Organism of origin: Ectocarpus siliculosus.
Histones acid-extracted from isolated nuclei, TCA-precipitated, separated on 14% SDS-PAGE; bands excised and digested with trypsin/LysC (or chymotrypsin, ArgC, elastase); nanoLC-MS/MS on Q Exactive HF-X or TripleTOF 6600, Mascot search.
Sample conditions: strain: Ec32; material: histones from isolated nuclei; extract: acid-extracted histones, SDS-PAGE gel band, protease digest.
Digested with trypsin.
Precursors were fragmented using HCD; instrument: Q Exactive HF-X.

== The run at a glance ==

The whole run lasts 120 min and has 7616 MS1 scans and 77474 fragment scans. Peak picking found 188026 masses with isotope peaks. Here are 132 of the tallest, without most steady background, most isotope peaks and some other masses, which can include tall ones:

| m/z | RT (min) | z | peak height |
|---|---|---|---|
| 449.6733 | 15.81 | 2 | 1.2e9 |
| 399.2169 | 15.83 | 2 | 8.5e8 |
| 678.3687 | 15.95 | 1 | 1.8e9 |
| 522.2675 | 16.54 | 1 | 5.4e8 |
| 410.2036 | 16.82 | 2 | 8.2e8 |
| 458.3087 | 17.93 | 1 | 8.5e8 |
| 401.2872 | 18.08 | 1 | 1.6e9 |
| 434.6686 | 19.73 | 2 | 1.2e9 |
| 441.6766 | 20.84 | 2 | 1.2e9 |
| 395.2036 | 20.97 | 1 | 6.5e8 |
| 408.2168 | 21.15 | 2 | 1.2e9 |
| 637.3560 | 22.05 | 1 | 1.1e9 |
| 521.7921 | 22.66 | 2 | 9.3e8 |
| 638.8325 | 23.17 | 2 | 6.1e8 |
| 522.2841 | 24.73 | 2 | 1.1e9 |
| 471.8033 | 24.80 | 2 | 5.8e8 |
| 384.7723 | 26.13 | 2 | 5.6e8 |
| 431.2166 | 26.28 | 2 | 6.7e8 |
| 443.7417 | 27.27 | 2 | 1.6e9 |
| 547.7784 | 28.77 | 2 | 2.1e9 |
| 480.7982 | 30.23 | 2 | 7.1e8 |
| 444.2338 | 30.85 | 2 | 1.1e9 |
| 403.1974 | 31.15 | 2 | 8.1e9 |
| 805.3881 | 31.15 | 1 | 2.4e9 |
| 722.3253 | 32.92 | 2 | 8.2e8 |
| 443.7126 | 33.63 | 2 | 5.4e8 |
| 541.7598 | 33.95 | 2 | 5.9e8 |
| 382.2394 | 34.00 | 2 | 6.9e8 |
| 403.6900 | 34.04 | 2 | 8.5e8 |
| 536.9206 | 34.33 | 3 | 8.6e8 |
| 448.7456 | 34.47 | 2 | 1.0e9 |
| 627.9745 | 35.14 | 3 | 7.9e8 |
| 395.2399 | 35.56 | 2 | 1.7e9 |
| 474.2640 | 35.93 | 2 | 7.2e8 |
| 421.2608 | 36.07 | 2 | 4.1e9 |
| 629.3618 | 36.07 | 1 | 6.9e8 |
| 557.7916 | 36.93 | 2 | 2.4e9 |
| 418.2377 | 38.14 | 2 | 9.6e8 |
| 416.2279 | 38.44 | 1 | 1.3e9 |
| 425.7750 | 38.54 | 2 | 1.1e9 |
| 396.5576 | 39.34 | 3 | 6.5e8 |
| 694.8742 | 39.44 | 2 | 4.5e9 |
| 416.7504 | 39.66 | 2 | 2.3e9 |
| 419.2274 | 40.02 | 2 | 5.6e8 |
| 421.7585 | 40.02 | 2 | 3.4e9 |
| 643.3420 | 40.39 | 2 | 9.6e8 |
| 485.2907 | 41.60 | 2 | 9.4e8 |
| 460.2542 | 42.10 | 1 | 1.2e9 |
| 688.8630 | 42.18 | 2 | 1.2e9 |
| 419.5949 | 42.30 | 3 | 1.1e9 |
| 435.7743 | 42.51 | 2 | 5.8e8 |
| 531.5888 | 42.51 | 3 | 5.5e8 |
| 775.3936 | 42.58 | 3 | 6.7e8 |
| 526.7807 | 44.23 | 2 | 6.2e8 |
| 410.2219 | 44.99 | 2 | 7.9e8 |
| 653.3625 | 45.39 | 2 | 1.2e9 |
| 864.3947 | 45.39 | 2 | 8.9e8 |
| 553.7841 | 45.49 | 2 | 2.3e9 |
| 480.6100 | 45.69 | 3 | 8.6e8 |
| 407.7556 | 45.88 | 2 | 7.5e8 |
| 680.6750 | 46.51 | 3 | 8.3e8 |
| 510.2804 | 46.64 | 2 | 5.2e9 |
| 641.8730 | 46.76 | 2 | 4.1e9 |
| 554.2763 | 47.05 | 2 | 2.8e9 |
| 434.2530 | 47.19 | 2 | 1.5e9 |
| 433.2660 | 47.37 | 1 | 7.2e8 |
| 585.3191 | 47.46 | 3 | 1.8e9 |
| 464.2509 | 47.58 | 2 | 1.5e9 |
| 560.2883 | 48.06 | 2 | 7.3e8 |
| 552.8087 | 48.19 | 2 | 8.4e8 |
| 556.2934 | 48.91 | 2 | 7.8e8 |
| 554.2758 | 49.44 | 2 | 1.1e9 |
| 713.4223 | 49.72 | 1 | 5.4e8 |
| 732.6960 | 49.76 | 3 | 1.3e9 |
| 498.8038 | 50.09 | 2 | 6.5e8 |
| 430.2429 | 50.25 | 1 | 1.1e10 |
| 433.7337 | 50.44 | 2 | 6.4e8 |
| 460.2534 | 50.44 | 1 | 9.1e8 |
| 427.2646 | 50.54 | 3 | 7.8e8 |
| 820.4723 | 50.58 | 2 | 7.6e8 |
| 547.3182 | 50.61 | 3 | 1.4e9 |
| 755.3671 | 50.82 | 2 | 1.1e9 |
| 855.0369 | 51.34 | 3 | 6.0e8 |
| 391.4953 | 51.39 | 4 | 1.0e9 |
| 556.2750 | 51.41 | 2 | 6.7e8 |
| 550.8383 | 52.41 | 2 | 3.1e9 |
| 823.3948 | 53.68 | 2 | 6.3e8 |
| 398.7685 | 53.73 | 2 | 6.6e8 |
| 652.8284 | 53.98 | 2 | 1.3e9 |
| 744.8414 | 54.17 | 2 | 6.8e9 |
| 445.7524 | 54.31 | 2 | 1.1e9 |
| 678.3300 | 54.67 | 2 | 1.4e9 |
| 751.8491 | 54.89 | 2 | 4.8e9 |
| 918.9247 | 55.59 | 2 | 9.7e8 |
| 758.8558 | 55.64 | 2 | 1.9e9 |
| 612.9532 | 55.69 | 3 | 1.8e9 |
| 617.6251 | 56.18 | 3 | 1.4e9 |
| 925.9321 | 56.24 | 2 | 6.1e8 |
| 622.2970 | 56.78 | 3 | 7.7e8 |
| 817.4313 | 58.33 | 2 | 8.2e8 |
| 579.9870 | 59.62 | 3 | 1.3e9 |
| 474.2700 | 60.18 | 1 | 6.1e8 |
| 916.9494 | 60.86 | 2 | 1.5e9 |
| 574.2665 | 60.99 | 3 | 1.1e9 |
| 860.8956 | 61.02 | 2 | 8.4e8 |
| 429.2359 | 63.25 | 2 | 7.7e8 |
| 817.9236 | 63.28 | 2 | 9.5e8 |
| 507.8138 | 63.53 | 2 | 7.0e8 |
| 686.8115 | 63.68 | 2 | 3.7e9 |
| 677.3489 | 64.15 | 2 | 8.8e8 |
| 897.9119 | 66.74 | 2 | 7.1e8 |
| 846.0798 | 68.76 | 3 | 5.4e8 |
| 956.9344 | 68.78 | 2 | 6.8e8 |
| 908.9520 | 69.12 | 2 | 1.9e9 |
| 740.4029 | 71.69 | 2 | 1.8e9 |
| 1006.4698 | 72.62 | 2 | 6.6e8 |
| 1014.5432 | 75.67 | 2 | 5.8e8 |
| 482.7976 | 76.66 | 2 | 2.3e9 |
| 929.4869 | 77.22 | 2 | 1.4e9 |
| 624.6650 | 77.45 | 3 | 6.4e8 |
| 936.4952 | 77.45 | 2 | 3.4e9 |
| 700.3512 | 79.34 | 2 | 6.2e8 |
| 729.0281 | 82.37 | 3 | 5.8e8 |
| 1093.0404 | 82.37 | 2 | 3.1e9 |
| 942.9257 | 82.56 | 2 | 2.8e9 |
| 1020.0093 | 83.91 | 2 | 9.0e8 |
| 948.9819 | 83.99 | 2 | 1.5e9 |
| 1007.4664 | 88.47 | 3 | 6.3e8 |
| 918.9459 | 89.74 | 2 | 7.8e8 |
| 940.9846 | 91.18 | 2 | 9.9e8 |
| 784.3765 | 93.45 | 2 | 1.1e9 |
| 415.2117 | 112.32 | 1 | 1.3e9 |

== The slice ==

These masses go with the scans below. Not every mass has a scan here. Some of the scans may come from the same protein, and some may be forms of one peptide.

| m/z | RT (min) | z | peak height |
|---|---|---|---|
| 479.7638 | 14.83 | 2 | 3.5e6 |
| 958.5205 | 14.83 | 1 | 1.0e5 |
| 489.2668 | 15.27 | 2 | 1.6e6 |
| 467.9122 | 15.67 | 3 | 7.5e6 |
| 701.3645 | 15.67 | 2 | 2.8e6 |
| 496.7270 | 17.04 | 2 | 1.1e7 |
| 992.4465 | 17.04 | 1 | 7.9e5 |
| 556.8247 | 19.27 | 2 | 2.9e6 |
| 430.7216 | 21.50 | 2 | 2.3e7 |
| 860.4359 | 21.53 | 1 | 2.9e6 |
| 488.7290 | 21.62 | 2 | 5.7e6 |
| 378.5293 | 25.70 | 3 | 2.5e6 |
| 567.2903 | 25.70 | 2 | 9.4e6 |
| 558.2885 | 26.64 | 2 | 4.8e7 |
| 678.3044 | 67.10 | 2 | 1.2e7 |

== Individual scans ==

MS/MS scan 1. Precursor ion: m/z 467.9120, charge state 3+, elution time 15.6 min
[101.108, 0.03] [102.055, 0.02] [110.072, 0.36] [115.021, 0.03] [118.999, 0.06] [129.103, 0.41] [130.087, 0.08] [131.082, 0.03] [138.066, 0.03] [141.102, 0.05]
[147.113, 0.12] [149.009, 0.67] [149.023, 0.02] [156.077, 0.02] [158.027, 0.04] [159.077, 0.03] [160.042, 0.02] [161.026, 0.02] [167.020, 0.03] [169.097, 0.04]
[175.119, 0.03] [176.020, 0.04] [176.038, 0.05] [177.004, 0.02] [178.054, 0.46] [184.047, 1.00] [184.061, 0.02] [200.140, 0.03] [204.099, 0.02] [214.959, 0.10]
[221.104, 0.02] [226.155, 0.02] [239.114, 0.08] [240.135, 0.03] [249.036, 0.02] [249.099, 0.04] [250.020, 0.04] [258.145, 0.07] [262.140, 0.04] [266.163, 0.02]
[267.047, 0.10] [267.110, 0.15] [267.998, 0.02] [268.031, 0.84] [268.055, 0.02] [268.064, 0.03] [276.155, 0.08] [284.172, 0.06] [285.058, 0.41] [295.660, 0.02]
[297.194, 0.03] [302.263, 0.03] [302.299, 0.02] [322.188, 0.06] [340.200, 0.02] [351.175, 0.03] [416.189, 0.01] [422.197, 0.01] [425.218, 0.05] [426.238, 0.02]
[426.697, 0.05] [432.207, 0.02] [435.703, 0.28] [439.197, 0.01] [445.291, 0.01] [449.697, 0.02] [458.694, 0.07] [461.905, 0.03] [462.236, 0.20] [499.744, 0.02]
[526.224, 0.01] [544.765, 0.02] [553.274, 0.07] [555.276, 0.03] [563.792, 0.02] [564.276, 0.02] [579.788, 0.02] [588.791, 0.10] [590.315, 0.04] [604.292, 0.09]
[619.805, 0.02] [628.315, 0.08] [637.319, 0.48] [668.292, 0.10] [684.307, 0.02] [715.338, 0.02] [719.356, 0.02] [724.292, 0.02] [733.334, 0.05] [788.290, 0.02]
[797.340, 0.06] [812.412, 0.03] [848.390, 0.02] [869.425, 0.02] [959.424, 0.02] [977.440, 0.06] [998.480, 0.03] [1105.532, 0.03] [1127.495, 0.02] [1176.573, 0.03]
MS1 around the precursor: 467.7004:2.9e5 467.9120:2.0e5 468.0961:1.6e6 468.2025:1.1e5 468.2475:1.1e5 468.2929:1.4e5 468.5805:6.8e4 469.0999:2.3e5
Peak assignments: 101.11 (a(1)), 102.06 (imm. E), 129.10 (y(1)-H2O), 130.09 (y(1)-NH3), 147.11 (y(1)), 226.16 (b(2)), 258.15 (y(2)-H2O), 276.16 (y(2)), 295.66 (y(5)++), 297.19 (b(3)), 351.18 (y(6)-H2O++), 416.19 (y(7)-NH3++), 426.24 (internal PAKE), 461.91 (precursor-H2O+++), 462.24 (precursor-NH3+++), 544.77 (y(9)-NH3++), 553.27 (y(9)++), 555.28 (b(10)-NH3++), 563.79 (b(10)++), 579.79 (y(10)-H2O++), 588.79 (y(10)++), 590.32 (y(5)), 619.81 (b(11)-NH3++), 628.32 (b(11)++), 637.32 (y(11)++), 719.36 (y(6)), 812.41 (b(7)), 848.39 (y(7)), 959.42 (y(8)-H2O), 977.44 (y(8)), 1105.53 (y(9)), 1176.57 (y(10))
Match: KPAKEEEKGEEK, probability 99%
From: NAD(P)-binding domain-containing protein (Esi_0120_0054, D7FIH3)
Probably co-isolated: HETASM(ox)DK [z=2] - 262.14 (y(2)), 267.11 (b(2)), 526.22 (b(5)), 668.29 (y(6)), 788.29 (b(7)), 797.34 (y(7))

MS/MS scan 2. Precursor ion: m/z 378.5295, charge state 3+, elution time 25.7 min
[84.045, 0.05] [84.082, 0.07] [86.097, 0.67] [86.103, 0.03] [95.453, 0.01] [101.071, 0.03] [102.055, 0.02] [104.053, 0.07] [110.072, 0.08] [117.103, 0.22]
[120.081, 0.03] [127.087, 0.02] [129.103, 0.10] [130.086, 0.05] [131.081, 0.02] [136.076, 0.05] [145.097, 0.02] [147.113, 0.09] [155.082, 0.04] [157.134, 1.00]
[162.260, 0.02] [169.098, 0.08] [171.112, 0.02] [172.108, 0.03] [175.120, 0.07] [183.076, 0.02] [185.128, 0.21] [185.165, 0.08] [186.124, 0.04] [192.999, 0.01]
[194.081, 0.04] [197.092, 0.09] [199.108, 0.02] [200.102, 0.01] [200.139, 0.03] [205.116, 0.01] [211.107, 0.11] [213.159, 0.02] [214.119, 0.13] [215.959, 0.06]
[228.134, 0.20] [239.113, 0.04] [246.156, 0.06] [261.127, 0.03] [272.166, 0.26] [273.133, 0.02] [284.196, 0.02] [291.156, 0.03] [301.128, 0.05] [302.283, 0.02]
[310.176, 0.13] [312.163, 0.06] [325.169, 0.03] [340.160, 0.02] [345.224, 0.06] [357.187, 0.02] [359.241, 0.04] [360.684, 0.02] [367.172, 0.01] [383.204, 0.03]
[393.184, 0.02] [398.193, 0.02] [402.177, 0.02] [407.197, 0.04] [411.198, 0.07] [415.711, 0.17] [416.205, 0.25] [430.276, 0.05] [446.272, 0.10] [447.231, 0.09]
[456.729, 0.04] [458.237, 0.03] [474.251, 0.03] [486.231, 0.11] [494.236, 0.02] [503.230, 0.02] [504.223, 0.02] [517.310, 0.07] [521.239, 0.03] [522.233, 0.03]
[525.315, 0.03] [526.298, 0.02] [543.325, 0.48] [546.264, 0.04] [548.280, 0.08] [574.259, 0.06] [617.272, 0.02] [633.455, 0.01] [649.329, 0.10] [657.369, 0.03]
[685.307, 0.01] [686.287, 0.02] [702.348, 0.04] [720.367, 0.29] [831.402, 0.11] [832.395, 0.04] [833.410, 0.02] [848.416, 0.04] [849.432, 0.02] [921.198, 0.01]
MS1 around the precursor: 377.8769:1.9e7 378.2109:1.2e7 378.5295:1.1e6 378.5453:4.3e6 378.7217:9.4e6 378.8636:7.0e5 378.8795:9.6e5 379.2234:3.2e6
Peak assignments: 84.05 (imm. E-H2O), 86.10 (imm. L/I), 102.06 (imm. E), 104.05 (imm. M), 175.12 (y(1)), 246.16 (y(2)), 340.16 (b(3)-NH3), 357.19 (b(3)), 359.24 (y(3)), 430.28 (y(4)), 458.24 (a(4)), 486.23 (b(4)), 517.31 (y(5)), 617.27 (b(5)), 686.29 (b(6)-H2O)
Match: RAEEMSAIAR, probability 99%
From: NAD(P)-binding domain-containing protein (Esi_0120_0054, D7FIH3)
Probably co-isolated: AIVQATTHYK [z=3] - 147.11 (y(1)), 185.13 (b(2)), 284.20 (b(3)), 310.18 (y(2)), 548.28 (y(4)), 649.33 (y(5)), 720.37 (y(6))

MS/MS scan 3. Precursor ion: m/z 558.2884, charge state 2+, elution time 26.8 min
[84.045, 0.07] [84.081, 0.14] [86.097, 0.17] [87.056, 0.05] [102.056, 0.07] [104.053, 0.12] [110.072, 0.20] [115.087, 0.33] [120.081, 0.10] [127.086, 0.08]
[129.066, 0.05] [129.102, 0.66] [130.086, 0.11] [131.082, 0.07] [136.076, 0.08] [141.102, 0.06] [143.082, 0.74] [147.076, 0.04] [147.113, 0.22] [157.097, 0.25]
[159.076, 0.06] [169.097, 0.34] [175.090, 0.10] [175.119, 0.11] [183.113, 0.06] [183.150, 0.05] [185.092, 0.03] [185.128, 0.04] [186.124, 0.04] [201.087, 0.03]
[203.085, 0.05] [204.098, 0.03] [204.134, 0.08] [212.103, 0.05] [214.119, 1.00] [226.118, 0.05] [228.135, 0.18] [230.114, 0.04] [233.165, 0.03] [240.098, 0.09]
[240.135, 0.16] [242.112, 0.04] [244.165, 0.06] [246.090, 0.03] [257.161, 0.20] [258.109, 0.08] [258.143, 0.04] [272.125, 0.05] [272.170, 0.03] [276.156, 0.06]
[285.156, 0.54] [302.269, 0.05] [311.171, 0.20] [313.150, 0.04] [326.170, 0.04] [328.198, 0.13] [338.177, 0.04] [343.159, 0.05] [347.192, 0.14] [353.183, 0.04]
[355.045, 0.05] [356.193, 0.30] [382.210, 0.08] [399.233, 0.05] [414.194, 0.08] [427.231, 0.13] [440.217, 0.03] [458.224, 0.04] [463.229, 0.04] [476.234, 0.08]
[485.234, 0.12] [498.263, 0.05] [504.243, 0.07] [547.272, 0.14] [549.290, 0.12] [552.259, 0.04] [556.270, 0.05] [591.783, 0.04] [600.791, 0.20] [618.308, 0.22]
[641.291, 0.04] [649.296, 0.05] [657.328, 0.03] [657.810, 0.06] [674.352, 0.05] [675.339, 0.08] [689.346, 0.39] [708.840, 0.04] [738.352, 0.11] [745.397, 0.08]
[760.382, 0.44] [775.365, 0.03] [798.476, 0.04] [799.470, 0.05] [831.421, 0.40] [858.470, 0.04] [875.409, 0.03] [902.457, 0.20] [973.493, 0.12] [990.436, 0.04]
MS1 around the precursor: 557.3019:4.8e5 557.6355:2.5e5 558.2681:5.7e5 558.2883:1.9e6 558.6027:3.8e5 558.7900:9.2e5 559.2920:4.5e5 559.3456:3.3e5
Peak assignments: 84.05 (imm. E-H2O), 84.08 (imm. K-NH3), 102.06 (imm. E), 115.09 (a(2)), 129.10 (y(1)-H2O), 130.09 (y(1)-NH3), 143.08 (b(2)), 147.11 (y(1)), 186.12 (a(3)), 201.09 (internal AE), 214.12 (b(3)), 257.16 (a(4)), 258.14 (y(2)-H2O), 272.13 (internal AAE), 276.16 (y(2)), 285.16 (b(4)), 328.20 (a(5)), 343.16 (internal AAAE), 347.19 (y(3)), 356.19 (b(5)), 399.23 (a(6)), 427.23 (b(6)), 458.22 (y(4)-H2O), 476.23 (y(4)), 498.26 (b(7)), 547.27 (y(5)), 618.31 (y(6)), 689.35 (y(7)), 760.38 (y(8)), 831.42 (y(9)), 902.46 (y(10)), 973.49 (y(11))
Match: AAAAAAAAAEAEK, probability 99%
From: NAD(P)-binding domain-containing protein (Esi_0120_0054, D7FIH3)

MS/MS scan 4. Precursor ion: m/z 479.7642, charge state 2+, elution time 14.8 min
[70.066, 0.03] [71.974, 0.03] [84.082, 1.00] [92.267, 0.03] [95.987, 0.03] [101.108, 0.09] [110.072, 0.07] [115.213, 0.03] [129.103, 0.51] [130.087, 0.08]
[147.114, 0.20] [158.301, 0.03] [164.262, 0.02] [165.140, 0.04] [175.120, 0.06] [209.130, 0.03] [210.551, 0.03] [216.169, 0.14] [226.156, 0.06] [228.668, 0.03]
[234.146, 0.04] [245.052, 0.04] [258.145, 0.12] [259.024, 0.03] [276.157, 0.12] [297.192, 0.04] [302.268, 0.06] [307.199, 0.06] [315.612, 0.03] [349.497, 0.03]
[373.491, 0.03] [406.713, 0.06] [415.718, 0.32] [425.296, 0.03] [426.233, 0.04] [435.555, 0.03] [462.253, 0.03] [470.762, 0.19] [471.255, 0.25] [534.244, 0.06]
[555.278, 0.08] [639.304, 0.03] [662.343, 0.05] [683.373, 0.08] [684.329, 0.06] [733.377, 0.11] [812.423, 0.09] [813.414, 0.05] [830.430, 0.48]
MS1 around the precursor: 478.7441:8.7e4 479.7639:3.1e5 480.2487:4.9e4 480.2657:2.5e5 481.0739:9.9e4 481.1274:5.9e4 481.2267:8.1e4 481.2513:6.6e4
Compared with scan 1, the neutral mass is about 443.20 Da lighter. Recurring here: that scan's b(2), b(3), b(7), y(1) and y(2). Moved by the same mass, divided by the ion's charge: scan 1's b(11)++ to 406.71 (b(7)++ here), y(8) to 534.24 (y(4) here), y(9) to 662.34 (y(5) here), y(10) to 733.38 (y(6) here), y(11)++ to 415.72 (y(7)++ here).
Peak assignments: 70.07 (imm. P), 84.08 (imm. K-NH3), 101.11 (a(1)), 129.10 (y(1)-H2O), 130.09 (y(1)-NH3), 147.11 (y(1)), 209.13 (b(2)-NH3), 226.16 (b(2)), 258.15 (y(2)-H2O), 276.16 (y(2)), 297.19 (b(3)), 406.71 (b(7)++), 415.72 (y(7)++), 470.76 (precursor-H2O++), 471.26 (precursor-NH3++), 534.24 (y(4)), 555.28 (internal PAKEE), 662.34 (y(5)), 683.37 (b(6)), 733.38 (y(6)), 812.42 (b(7)), 830.43 (y(7))
Match: KPAKEEEK, probability 99%
From: NAD(P)-binding domain-containing protein (Esi_0120_0054, D7FIH3)

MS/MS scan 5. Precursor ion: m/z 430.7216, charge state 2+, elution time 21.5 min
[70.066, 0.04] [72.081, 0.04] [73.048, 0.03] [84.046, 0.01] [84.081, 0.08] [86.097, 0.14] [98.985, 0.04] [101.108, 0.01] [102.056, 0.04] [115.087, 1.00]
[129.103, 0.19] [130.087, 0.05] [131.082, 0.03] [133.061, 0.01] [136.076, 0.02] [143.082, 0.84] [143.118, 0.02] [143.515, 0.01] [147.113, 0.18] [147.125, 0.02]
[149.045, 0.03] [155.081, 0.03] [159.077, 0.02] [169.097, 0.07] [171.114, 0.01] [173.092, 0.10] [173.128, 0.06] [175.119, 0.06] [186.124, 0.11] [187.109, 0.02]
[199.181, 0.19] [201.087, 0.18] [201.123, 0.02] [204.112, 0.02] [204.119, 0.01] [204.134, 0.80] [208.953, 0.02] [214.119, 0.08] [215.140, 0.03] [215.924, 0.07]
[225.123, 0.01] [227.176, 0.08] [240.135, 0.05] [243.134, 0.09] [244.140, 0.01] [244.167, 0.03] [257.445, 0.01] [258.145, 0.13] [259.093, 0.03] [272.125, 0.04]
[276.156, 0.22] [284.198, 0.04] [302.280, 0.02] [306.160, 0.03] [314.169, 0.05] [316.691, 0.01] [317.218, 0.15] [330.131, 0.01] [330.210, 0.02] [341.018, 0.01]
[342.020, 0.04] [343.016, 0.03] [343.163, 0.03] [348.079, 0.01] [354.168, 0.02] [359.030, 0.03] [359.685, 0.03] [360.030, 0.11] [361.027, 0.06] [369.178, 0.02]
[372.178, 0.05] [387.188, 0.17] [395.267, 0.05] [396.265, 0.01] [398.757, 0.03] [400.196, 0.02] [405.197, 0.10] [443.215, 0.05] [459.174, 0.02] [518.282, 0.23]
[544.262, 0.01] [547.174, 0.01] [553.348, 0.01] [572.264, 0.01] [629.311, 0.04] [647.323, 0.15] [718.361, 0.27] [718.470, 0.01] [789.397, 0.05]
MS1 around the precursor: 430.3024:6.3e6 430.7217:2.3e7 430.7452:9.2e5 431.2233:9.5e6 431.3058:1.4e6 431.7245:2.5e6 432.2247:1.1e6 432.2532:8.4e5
Peak assignments: 84.05 (imm. E-H2O), 84.08 (imm. K-NH3), 86.10 (imm. L/I), 101.11 (imm. K), 102.06 (imm. E), 115.09 (a(2)), 129.10 (y(1)-H2O), 130.09 (y(1)-NH3), 143.08 (b(2)), 147.11 (y(1)), 173.09 (internal AE-CO), 186.12 (a(3)), 201.09 (internal AE), 214.12 (b(3)), 215.14 (internal EI-CO), 225.12 (internal EI-H2O), 243.13 (internal EI), 258.15 (y(2)-H2O), 259.09 (internal EE), 272.13 (internal AAE), 276.16 (y(2)), 314.17 (internal AEI), 343.16 (b(4)), 354.17 (internal EIE-H2O), 359.69 (y(6)++), 372.18 (internal EIE), 387.19 (y(3)-H2O), 405.20 (y(3)), 443.22 (internal AEIE), 518.28 (y(4)), 629.31 (y(5)-H2O), 647.32 (y(5)), 718.36 (y(6)), 789.40 (y(7))
Match: AAAEIEEK, probability 99%
From: NAD(P)-binding domain-containing protein (Esi_0120_0054, D7FIH3)

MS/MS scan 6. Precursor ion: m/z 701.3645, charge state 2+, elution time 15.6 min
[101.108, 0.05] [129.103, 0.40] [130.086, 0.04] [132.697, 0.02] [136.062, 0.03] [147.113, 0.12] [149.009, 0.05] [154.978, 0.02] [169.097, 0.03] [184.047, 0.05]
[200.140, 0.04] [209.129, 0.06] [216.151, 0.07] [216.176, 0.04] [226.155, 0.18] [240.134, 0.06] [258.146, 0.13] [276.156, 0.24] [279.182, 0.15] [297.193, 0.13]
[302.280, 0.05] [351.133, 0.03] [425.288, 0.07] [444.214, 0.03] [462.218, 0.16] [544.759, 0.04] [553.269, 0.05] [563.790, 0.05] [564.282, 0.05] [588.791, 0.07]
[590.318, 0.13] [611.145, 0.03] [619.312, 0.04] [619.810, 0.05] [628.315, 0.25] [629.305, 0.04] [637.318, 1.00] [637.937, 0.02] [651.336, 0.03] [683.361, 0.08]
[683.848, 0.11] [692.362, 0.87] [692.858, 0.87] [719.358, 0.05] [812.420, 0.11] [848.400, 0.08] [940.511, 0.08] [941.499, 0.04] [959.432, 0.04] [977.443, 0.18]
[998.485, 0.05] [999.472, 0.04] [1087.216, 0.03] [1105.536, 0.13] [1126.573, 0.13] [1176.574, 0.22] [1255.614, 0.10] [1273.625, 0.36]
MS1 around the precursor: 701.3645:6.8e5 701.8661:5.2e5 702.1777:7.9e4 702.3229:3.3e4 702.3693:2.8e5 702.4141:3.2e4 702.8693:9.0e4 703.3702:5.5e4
Same neutral mass as scan 1, in a different charge state and at about the same time. The peaks in common include that scan's y(6), y(7), y(8), y(9), y(9)++, y(10), y(10)++ and y(11)++.
Peak assignments: 101.11 (a(1)), 129.10 (y(1)-H2O), 130.09 (y(1)-NH3), 147.11 (y(1)), 169.10 (internal PA), 200.14 (internal AK), 209.13 (b(2)-NH3), 226.16 (b(2)), 258.15 (y(2)-H2O), 276.16 (y(2)), 279.18 (b(3)-H2O), 297.19 (b(3)), 425.29 (b(4)), 444.21 (y(4)-H2O), 462.22 (y(4)), 544.76 (y(9)-NH3++), 553.27 (y(9)++), 563.79 (b(10)++), 588.79 (y(10)++), 590.32 (y(5)), 619.31 (b(11)-H2O++), 628.32 (b(11)++), 637.32 (y(11)++), 692.36 (precursor-H2O++), 692.86 (precursor-NH3++), 719.36 (y(6)), 812.42 (b(7)), 848.40 (y(7)), 940.51 (b(8)), 959.43 (y(8)-H2O), 977.44 (y(8)), 1105.54 (y(9)), 1126.57 (b(10)), 1176.57 (y(10)), 1255.61 (b(11)), 1273.63 (y(11))
Match: KPAKEEEKGEEK, probability 99%
From: NAD(P)-binding domain-containing protein (Esi_0120_0054, D7FIH3)

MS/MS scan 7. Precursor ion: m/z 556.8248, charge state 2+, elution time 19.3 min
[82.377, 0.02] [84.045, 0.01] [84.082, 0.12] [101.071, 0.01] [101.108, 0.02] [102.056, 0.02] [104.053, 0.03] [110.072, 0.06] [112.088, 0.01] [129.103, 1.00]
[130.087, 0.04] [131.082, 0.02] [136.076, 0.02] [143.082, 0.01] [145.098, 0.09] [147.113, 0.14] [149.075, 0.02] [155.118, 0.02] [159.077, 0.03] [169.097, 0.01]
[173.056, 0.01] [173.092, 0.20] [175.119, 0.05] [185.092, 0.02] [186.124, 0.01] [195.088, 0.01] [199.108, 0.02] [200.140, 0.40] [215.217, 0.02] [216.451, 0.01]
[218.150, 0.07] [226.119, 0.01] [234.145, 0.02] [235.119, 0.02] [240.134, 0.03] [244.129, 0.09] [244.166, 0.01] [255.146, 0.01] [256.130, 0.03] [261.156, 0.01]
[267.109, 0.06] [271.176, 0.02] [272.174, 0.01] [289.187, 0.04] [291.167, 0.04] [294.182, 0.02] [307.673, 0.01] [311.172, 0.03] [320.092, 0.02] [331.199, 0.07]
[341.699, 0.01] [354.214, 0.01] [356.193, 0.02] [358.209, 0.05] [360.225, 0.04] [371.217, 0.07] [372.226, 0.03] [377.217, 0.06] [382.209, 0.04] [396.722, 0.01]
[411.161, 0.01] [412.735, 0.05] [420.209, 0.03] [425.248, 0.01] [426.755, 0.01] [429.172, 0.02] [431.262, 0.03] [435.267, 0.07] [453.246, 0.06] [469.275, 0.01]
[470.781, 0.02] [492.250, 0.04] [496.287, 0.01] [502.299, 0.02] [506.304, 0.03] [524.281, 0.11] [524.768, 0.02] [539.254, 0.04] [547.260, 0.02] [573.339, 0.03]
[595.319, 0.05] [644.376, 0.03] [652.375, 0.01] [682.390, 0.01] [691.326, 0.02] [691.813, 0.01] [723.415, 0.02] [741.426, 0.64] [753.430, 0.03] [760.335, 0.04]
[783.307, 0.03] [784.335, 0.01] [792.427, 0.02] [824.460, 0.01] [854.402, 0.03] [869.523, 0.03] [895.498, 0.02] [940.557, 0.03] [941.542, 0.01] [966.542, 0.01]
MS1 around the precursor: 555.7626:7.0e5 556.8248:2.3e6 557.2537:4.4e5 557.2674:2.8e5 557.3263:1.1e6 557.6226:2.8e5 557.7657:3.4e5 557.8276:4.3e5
Peak assignments: 84.08 (imm. K-NH3), 101.11 (imm. K), 129.10 (y(1)-H2O), 130.09 (y(1)-NH3), 145.10 (a(2)), 147.11 (y(1)), 173.09 (b(2)), 200.14 (y(2)-H2O), 218.15 (y(2)), 226.12 (b(3)-H2O), 240.13 (internal PAA), 244.13 (b(3)), 271.18 (y(3)-H2O), 289.19 (y(3)), 311.17 (internal PAAA), 341.70 (b(8)++), 354.21 (b(4)-H2O), 360.23 (y(4)), 371.22 (y(9)++), 372.23 (b(4)), 377.22 (b(9)++), 382.21 (internal PAAAA), 412.74 (b(10)++), 426.76 (y(10)-NH3++), 431.26 (y(5)), 435.27 (y(10)++), 453.25 (internal PAAAAA), 469.28 (b(5)), 470.78 (y(11)++), 502.30 (y(6)), 506.30 (y(12)++), 573.34 (y(7)), 644.38 (y(8)), 682.39 (b(8)), 741.43 (y(9)), 753.43 (b(9)), 824.46 (b(10)), 869.52 (y(10)), 895.50 (b(11)), 940.56 (y(11)), 966.54 (b(12))
Match: TAAKPAAAAAAAK, probability 99%
From: NAD(P)-binding domain-containing protein (Esi_0120_0054, D7FIH3)

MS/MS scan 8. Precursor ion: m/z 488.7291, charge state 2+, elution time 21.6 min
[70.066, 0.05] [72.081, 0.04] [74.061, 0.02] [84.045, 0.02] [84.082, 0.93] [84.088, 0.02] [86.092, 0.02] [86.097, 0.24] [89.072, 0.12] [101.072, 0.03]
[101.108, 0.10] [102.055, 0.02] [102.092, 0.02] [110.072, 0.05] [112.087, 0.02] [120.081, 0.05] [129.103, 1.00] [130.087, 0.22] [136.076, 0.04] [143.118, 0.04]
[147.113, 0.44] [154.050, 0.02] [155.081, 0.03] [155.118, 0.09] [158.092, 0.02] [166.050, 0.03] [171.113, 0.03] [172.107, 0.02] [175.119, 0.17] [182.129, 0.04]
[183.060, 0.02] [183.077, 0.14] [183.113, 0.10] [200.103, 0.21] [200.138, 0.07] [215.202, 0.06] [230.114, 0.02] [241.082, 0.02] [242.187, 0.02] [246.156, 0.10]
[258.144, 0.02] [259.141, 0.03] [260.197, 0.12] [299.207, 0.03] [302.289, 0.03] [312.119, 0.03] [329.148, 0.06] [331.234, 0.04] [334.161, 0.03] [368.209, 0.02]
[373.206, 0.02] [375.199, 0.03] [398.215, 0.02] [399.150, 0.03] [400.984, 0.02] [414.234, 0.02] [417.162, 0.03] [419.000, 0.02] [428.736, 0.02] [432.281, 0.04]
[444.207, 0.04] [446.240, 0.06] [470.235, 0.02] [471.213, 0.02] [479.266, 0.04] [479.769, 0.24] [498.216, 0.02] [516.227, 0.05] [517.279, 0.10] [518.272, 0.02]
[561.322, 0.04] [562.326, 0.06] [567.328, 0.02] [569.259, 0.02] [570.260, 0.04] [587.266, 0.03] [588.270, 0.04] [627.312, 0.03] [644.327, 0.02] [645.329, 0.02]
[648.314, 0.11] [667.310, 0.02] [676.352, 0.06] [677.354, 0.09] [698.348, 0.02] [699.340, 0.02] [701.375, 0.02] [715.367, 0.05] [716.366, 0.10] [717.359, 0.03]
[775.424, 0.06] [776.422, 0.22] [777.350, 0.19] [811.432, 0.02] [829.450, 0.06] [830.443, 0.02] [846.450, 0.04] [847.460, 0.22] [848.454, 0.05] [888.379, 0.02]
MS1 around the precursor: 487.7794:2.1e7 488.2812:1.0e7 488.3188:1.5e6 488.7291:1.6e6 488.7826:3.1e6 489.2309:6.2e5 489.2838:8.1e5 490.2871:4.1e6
Peak assignments: 84.05 (imm. E-H2O), 101.07 (imm. Q), 102.06 (imm. E), 112.09 (imm. R-NH3), 158.09 (y(1)-NH3), 172.11 (a(2)), 175.12 (y(1)), 183.08 (b(2)-NH3), 200.10 (b(2)), 246.16 (y(2)), 259.14 (y(5)++), 312.12 (b(3)-NH3), 329.15 (b(3)), 375.20 (y(3)), 444.21 (y(8)-H2O++), 446.24 (y(4)), 517.28 (y(5)), 648.31 (y(6)), 777.35 (y(7)), 888.38 (y(8)-NH3)
Match: AQEMAAEAR, probability 99%
From: NAD(P)-binding domain-containing protein (Esi_0120_0054, D7FIH3)
Probably co-isolated: KAVDETAIK [z=2] - 147.11 (y(1)), 200.14 (b(2)), 260.20 (y(2)), 299.21 (b(3)), 331.23 (y(3)), 414.23 (b(4)), 432.28 (y(4)), 561.32 (y(5)), 644.33 (b(6)), 676.35 (y(6)), 715.37 (b(7)), 775.42 (y(7))

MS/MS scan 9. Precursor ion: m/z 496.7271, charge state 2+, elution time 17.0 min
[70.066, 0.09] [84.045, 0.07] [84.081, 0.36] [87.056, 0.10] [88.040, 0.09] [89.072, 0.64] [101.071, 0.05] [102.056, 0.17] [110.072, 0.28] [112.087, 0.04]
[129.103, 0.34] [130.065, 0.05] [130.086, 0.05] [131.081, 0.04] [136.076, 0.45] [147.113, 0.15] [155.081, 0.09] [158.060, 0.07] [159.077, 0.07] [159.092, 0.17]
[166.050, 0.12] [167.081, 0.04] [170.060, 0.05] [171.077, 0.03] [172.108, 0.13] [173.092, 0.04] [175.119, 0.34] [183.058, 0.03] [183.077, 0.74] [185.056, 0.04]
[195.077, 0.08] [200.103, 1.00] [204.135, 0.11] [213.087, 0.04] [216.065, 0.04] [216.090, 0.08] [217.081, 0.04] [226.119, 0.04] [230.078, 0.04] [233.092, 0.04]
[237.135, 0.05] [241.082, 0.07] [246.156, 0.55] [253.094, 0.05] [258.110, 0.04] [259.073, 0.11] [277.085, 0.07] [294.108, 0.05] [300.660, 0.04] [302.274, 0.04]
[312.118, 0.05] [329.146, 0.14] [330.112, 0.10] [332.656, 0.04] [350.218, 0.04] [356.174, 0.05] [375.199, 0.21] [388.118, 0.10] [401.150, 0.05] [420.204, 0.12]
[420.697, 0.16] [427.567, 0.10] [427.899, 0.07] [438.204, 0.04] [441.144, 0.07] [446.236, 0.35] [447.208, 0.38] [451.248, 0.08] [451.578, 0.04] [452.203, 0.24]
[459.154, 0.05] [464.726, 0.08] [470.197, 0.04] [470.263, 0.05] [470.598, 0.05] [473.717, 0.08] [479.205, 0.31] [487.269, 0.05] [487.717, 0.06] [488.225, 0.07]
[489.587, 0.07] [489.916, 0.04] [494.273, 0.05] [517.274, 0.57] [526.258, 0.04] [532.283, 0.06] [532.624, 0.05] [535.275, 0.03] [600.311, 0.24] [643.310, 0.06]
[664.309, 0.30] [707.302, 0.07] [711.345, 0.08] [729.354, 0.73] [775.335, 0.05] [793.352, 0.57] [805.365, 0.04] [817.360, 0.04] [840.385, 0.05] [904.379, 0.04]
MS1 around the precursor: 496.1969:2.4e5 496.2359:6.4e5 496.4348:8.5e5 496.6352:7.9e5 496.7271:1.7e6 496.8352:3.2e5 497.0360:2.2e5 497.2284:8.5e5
Relative to scan 8, the neutral mass is about 16.00 Da heavier. Recurring here: scan 8's b(2), b(3), y(1), y(2), y(3), y(4) and y(5). Shifted by that mass: that scan's y(6) to 664.31, y(7) to 793.35.
Peak assignments: 84.05 (imm. E-H2O), 101.07 (imm. Q), 102.06 (imm. E), 112.09 (imm. R-NH3), 172.11 (a(2)), 175.12 (y(1)), 183.08 (b(2)-NH3), 200.10 (b(2)), 246.16 (y(2)), 300.66 (y(6)-CH4SO++), 312.12 (b(3)-NH3), 329.15 (b(3)), 332.66 (y(6)++), 375.20 (y(3)), 446.24 (y(4)), 452.20 (y(8)-H2O++), 459.15 (b(4)-NH3), 464.73 (precursor-CH4SO++), 517.27 (y(5)), 600.31 (y(6)-CH4SO), 664.31 (y(6)), 729.35 (y(7)-CH4SO), 775.34 (y(7)-H2O), 793.35 (y(7)), 904.38 (y(8)-NH3)
Match: AQEM(ox)AAEAR, probability 99%
From: NAD(P)-binding domain-containing protein (Esi_0120_0054, D7FIH3)

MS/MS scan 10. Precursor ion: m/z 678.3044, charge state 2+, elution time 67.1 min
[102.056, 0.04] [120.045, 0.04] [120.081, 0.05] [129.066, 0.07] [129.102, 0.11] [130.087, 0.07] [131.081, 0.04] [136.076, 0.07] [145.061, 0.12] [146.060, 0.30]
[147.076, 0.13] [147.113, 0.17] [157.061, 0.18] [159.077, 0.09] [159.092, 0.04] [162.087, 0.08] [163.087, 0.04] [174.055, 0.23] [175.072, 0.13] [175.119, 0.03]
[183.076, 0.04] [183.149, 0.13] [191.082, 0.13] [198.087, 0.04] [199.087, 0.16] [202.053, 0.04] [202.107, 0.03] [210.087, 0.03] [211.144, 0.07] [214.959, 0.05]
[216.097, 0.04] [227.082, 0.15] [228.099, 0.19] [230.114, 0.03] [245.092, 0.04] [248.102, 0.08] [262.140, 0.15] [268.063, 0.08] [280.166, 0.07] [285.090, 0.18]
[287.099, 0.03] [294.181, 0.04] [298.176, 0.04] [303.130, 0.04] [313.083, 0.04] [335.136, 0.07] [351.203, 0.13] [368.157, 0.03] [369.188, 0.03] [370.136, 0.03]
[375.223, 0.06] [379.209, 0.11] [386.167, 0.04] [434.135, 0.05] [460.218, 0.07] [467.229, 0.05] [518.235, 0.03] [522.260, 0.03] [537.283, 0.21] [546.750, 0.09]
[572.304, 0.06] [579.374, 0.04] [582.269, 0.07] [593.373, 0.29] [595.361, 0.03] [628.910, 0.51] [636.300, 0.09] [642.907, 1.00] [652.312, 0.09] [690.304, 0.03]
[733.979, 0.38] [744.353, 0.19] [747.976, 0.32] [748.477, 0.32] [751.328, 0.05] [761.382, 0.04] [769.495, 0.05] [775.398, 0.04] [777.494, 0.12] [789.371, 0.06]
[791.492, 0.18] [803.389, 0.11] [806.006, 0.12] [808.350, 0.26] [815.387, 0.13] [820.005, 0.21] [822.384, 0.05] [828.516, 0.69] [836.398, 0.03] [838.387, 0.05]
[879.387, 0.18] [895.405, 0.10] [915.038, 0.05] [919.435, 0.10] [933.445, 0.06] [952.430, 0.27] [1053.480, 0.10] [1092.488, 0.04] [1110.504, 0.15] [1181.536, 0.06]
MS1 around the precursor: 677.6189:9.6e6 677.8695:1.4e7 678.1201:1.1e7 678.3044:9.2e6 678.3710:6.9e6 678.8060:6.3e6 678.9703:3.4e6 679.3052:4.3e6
Peak assignments: 120.08 (imm. F), 129.10 (y(1)-H2O), 130.09 (y(1)-NH3), 147.08 (a(2)), 147.11 (y(1)), 157.06 (b(2)-H2O), 159.09 (imm. W), 175.07 (b(2)), 198.09 (internal SAG-H2O), 216.10 (internal SAG), 228.10 (b(3)-H2O), 230.11 (internal AGT), 294.18 (y(2)), 303.13 (b(4)), 351.20 (y(3)), 386.17 (b(5)-H2O), 518.24 (y(9)-H2O++), 537.28 (y(4)), 546.75 (y(10)-H2O++), 582.27 (y(11)-H2O++), 652.31 (y(5)), 838.39 (y(6)), 895.41 (y(7)), 952.43 (y(8)), 1053.48 (y(9)), 1092.49 (y(10)-H2O), 1110.50 (y(10)), 1181.54 (y(11))
Match: SSAGTGGWDWGFK, probability 99%
From: NAD(P)-binding domain-containing protein (Esi_0120_0054, D7FIH3)

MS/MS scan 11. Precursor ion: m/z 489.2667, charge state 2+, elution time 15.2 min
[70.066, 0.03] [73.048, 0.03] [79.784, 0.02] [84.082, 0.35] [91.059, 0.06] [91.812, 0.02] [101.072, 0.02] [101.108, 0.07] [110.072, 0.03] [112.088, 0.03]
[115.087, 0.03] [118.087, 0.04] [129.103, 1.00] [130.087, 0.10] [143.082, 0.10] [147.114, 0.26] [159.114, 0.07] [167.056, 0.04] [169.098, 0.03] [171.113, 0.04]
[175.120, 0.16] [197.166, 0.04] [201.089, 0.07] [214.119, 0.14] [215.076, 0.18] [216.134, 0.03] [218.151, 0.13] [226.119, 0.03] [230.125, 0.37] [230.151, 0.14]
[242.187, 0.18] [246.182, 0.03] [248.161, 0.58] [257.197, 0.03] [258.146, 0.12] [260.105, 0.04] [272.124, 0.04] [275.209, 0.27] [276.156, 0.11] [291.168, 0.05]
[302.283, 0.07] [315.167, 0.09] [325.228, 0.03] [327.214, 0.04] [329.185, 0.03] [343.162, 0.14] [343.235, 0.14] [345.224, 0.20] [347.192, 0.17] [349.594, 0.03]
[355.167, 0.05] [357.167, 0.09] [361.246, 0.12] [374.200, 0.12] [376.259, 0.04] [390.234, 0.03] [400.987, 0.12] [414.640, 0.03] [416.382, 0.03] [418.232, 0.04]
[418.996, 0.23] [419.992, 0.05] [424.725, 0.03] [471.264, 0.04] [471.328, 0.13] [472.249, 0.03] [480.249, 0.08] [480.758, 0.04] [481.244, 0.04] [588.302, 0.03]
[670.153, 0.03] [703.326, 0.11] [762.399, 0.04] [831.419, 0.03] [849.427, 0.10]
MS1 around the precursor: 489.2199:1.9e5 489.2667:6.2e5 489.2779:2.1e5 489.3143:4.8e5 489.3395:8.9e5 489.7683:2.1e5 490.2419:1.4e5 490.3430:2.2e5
Peak assignments: 84.08 (imm. K-NH3), 101.11 (a(1)), 129.10 (y(1)-H2O), 130.09 (y(1)-NH3), 147.11 (y(1)), 216.13 (b(2)), 257.20 (y(2)-H2O), 275.21 (y(2)), 343.16 (b(7)-H2O++), 390.23 (y(3)), 480.76 (precursor-NH3++), 588.30 (b(6)), 703.33 (b(7)), 762.40 (y(7)), 831.42 (b(8)), 849.43 (y(8))
Match: KSVGTDDKK, probability 60% / none of these, probability 40%
From: NAD(P)-binding domain-containing protein (Esi_0120_0054, D7FIH3), if the peptide is right

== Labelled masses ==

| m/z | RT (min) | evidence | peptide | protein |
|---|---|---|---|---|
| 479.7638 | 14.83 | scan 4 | KPAKEEEK | NAD(P)-binding domain-containing protein (D7FIH3) |
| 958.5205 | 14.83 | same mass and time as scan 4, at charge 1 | KPAKEEEK | NAD(P)-binding domain-containing protein (D7FIH3) |
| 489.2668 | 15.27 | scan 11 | KSVGTDDKK (uncertain) | NAD(P)-binding domain-containing protein (D7FIH3), if the peptide is right |
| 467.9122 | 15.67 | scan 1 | KPAKEEEKGEEK | NAD(P)-binding domain-containing protein (D7FIH3) |
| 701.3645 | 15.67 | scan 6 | KPAKEEEKGEEK | NAD(P)-binding domain-containing protein (D7FIH3) |
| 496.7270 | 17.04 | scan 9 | AQEM(ox)AAEAR | NAD(P)-binding domain-containing protein (D7FIH3) |
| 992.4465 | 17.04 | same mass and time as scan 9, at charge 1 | AQEM(ox)AAEAR | NAD(P)-binding domain-containing protein (D7FIH3) |
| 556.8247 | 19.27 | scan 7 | TAAKPAAAAAAAK | NAD(P)-binding domain-containing protein (D7FIH3) |
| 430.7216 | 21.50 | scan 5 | AAAEIEEK | NAD(P)-binding domain-containing protein (D7FIH3) |
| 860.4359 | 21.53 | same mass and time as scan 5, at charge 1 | AAAEIEEK | NAD(P)-binding domain-containing protein (D7FIH3) |
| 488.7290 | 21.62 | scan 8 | AQEMAAEAR | NAD(P)-binding domain-containing protein (D7FIH3) |
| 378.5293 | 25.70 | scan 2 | RAEEMSAIAR | NAD(P)-binding domain-containing protein (D7FIH3) |
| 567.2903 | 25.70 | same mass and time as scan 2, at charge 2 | RAEEMSAIAR | NAD(P)-binding domain-containing protein (D7FIH3) |
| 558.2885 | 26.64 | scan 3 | AAAAAAAAAEAEK | NAD(P)-binding domain-containing protein (D7FIH3) |
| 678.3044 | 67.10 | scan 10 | SSAGTGGWDWGFK | NAD(P)-binding domain-containing protein (D7FIH3) |

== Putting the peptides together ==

- Scans 1, 2, 3, 4, 5, 6, 7, 8, 9 and 10: 8 peptides of NAD(P)-binding domain-containing protein (Esi_0120_0054, D7FIH3). These scans cover residues 212-221, 232-243, 326-338, 344-356, 383-395, 403-410 and 436-444 of its 928 residues. Scan 11 may belong here too.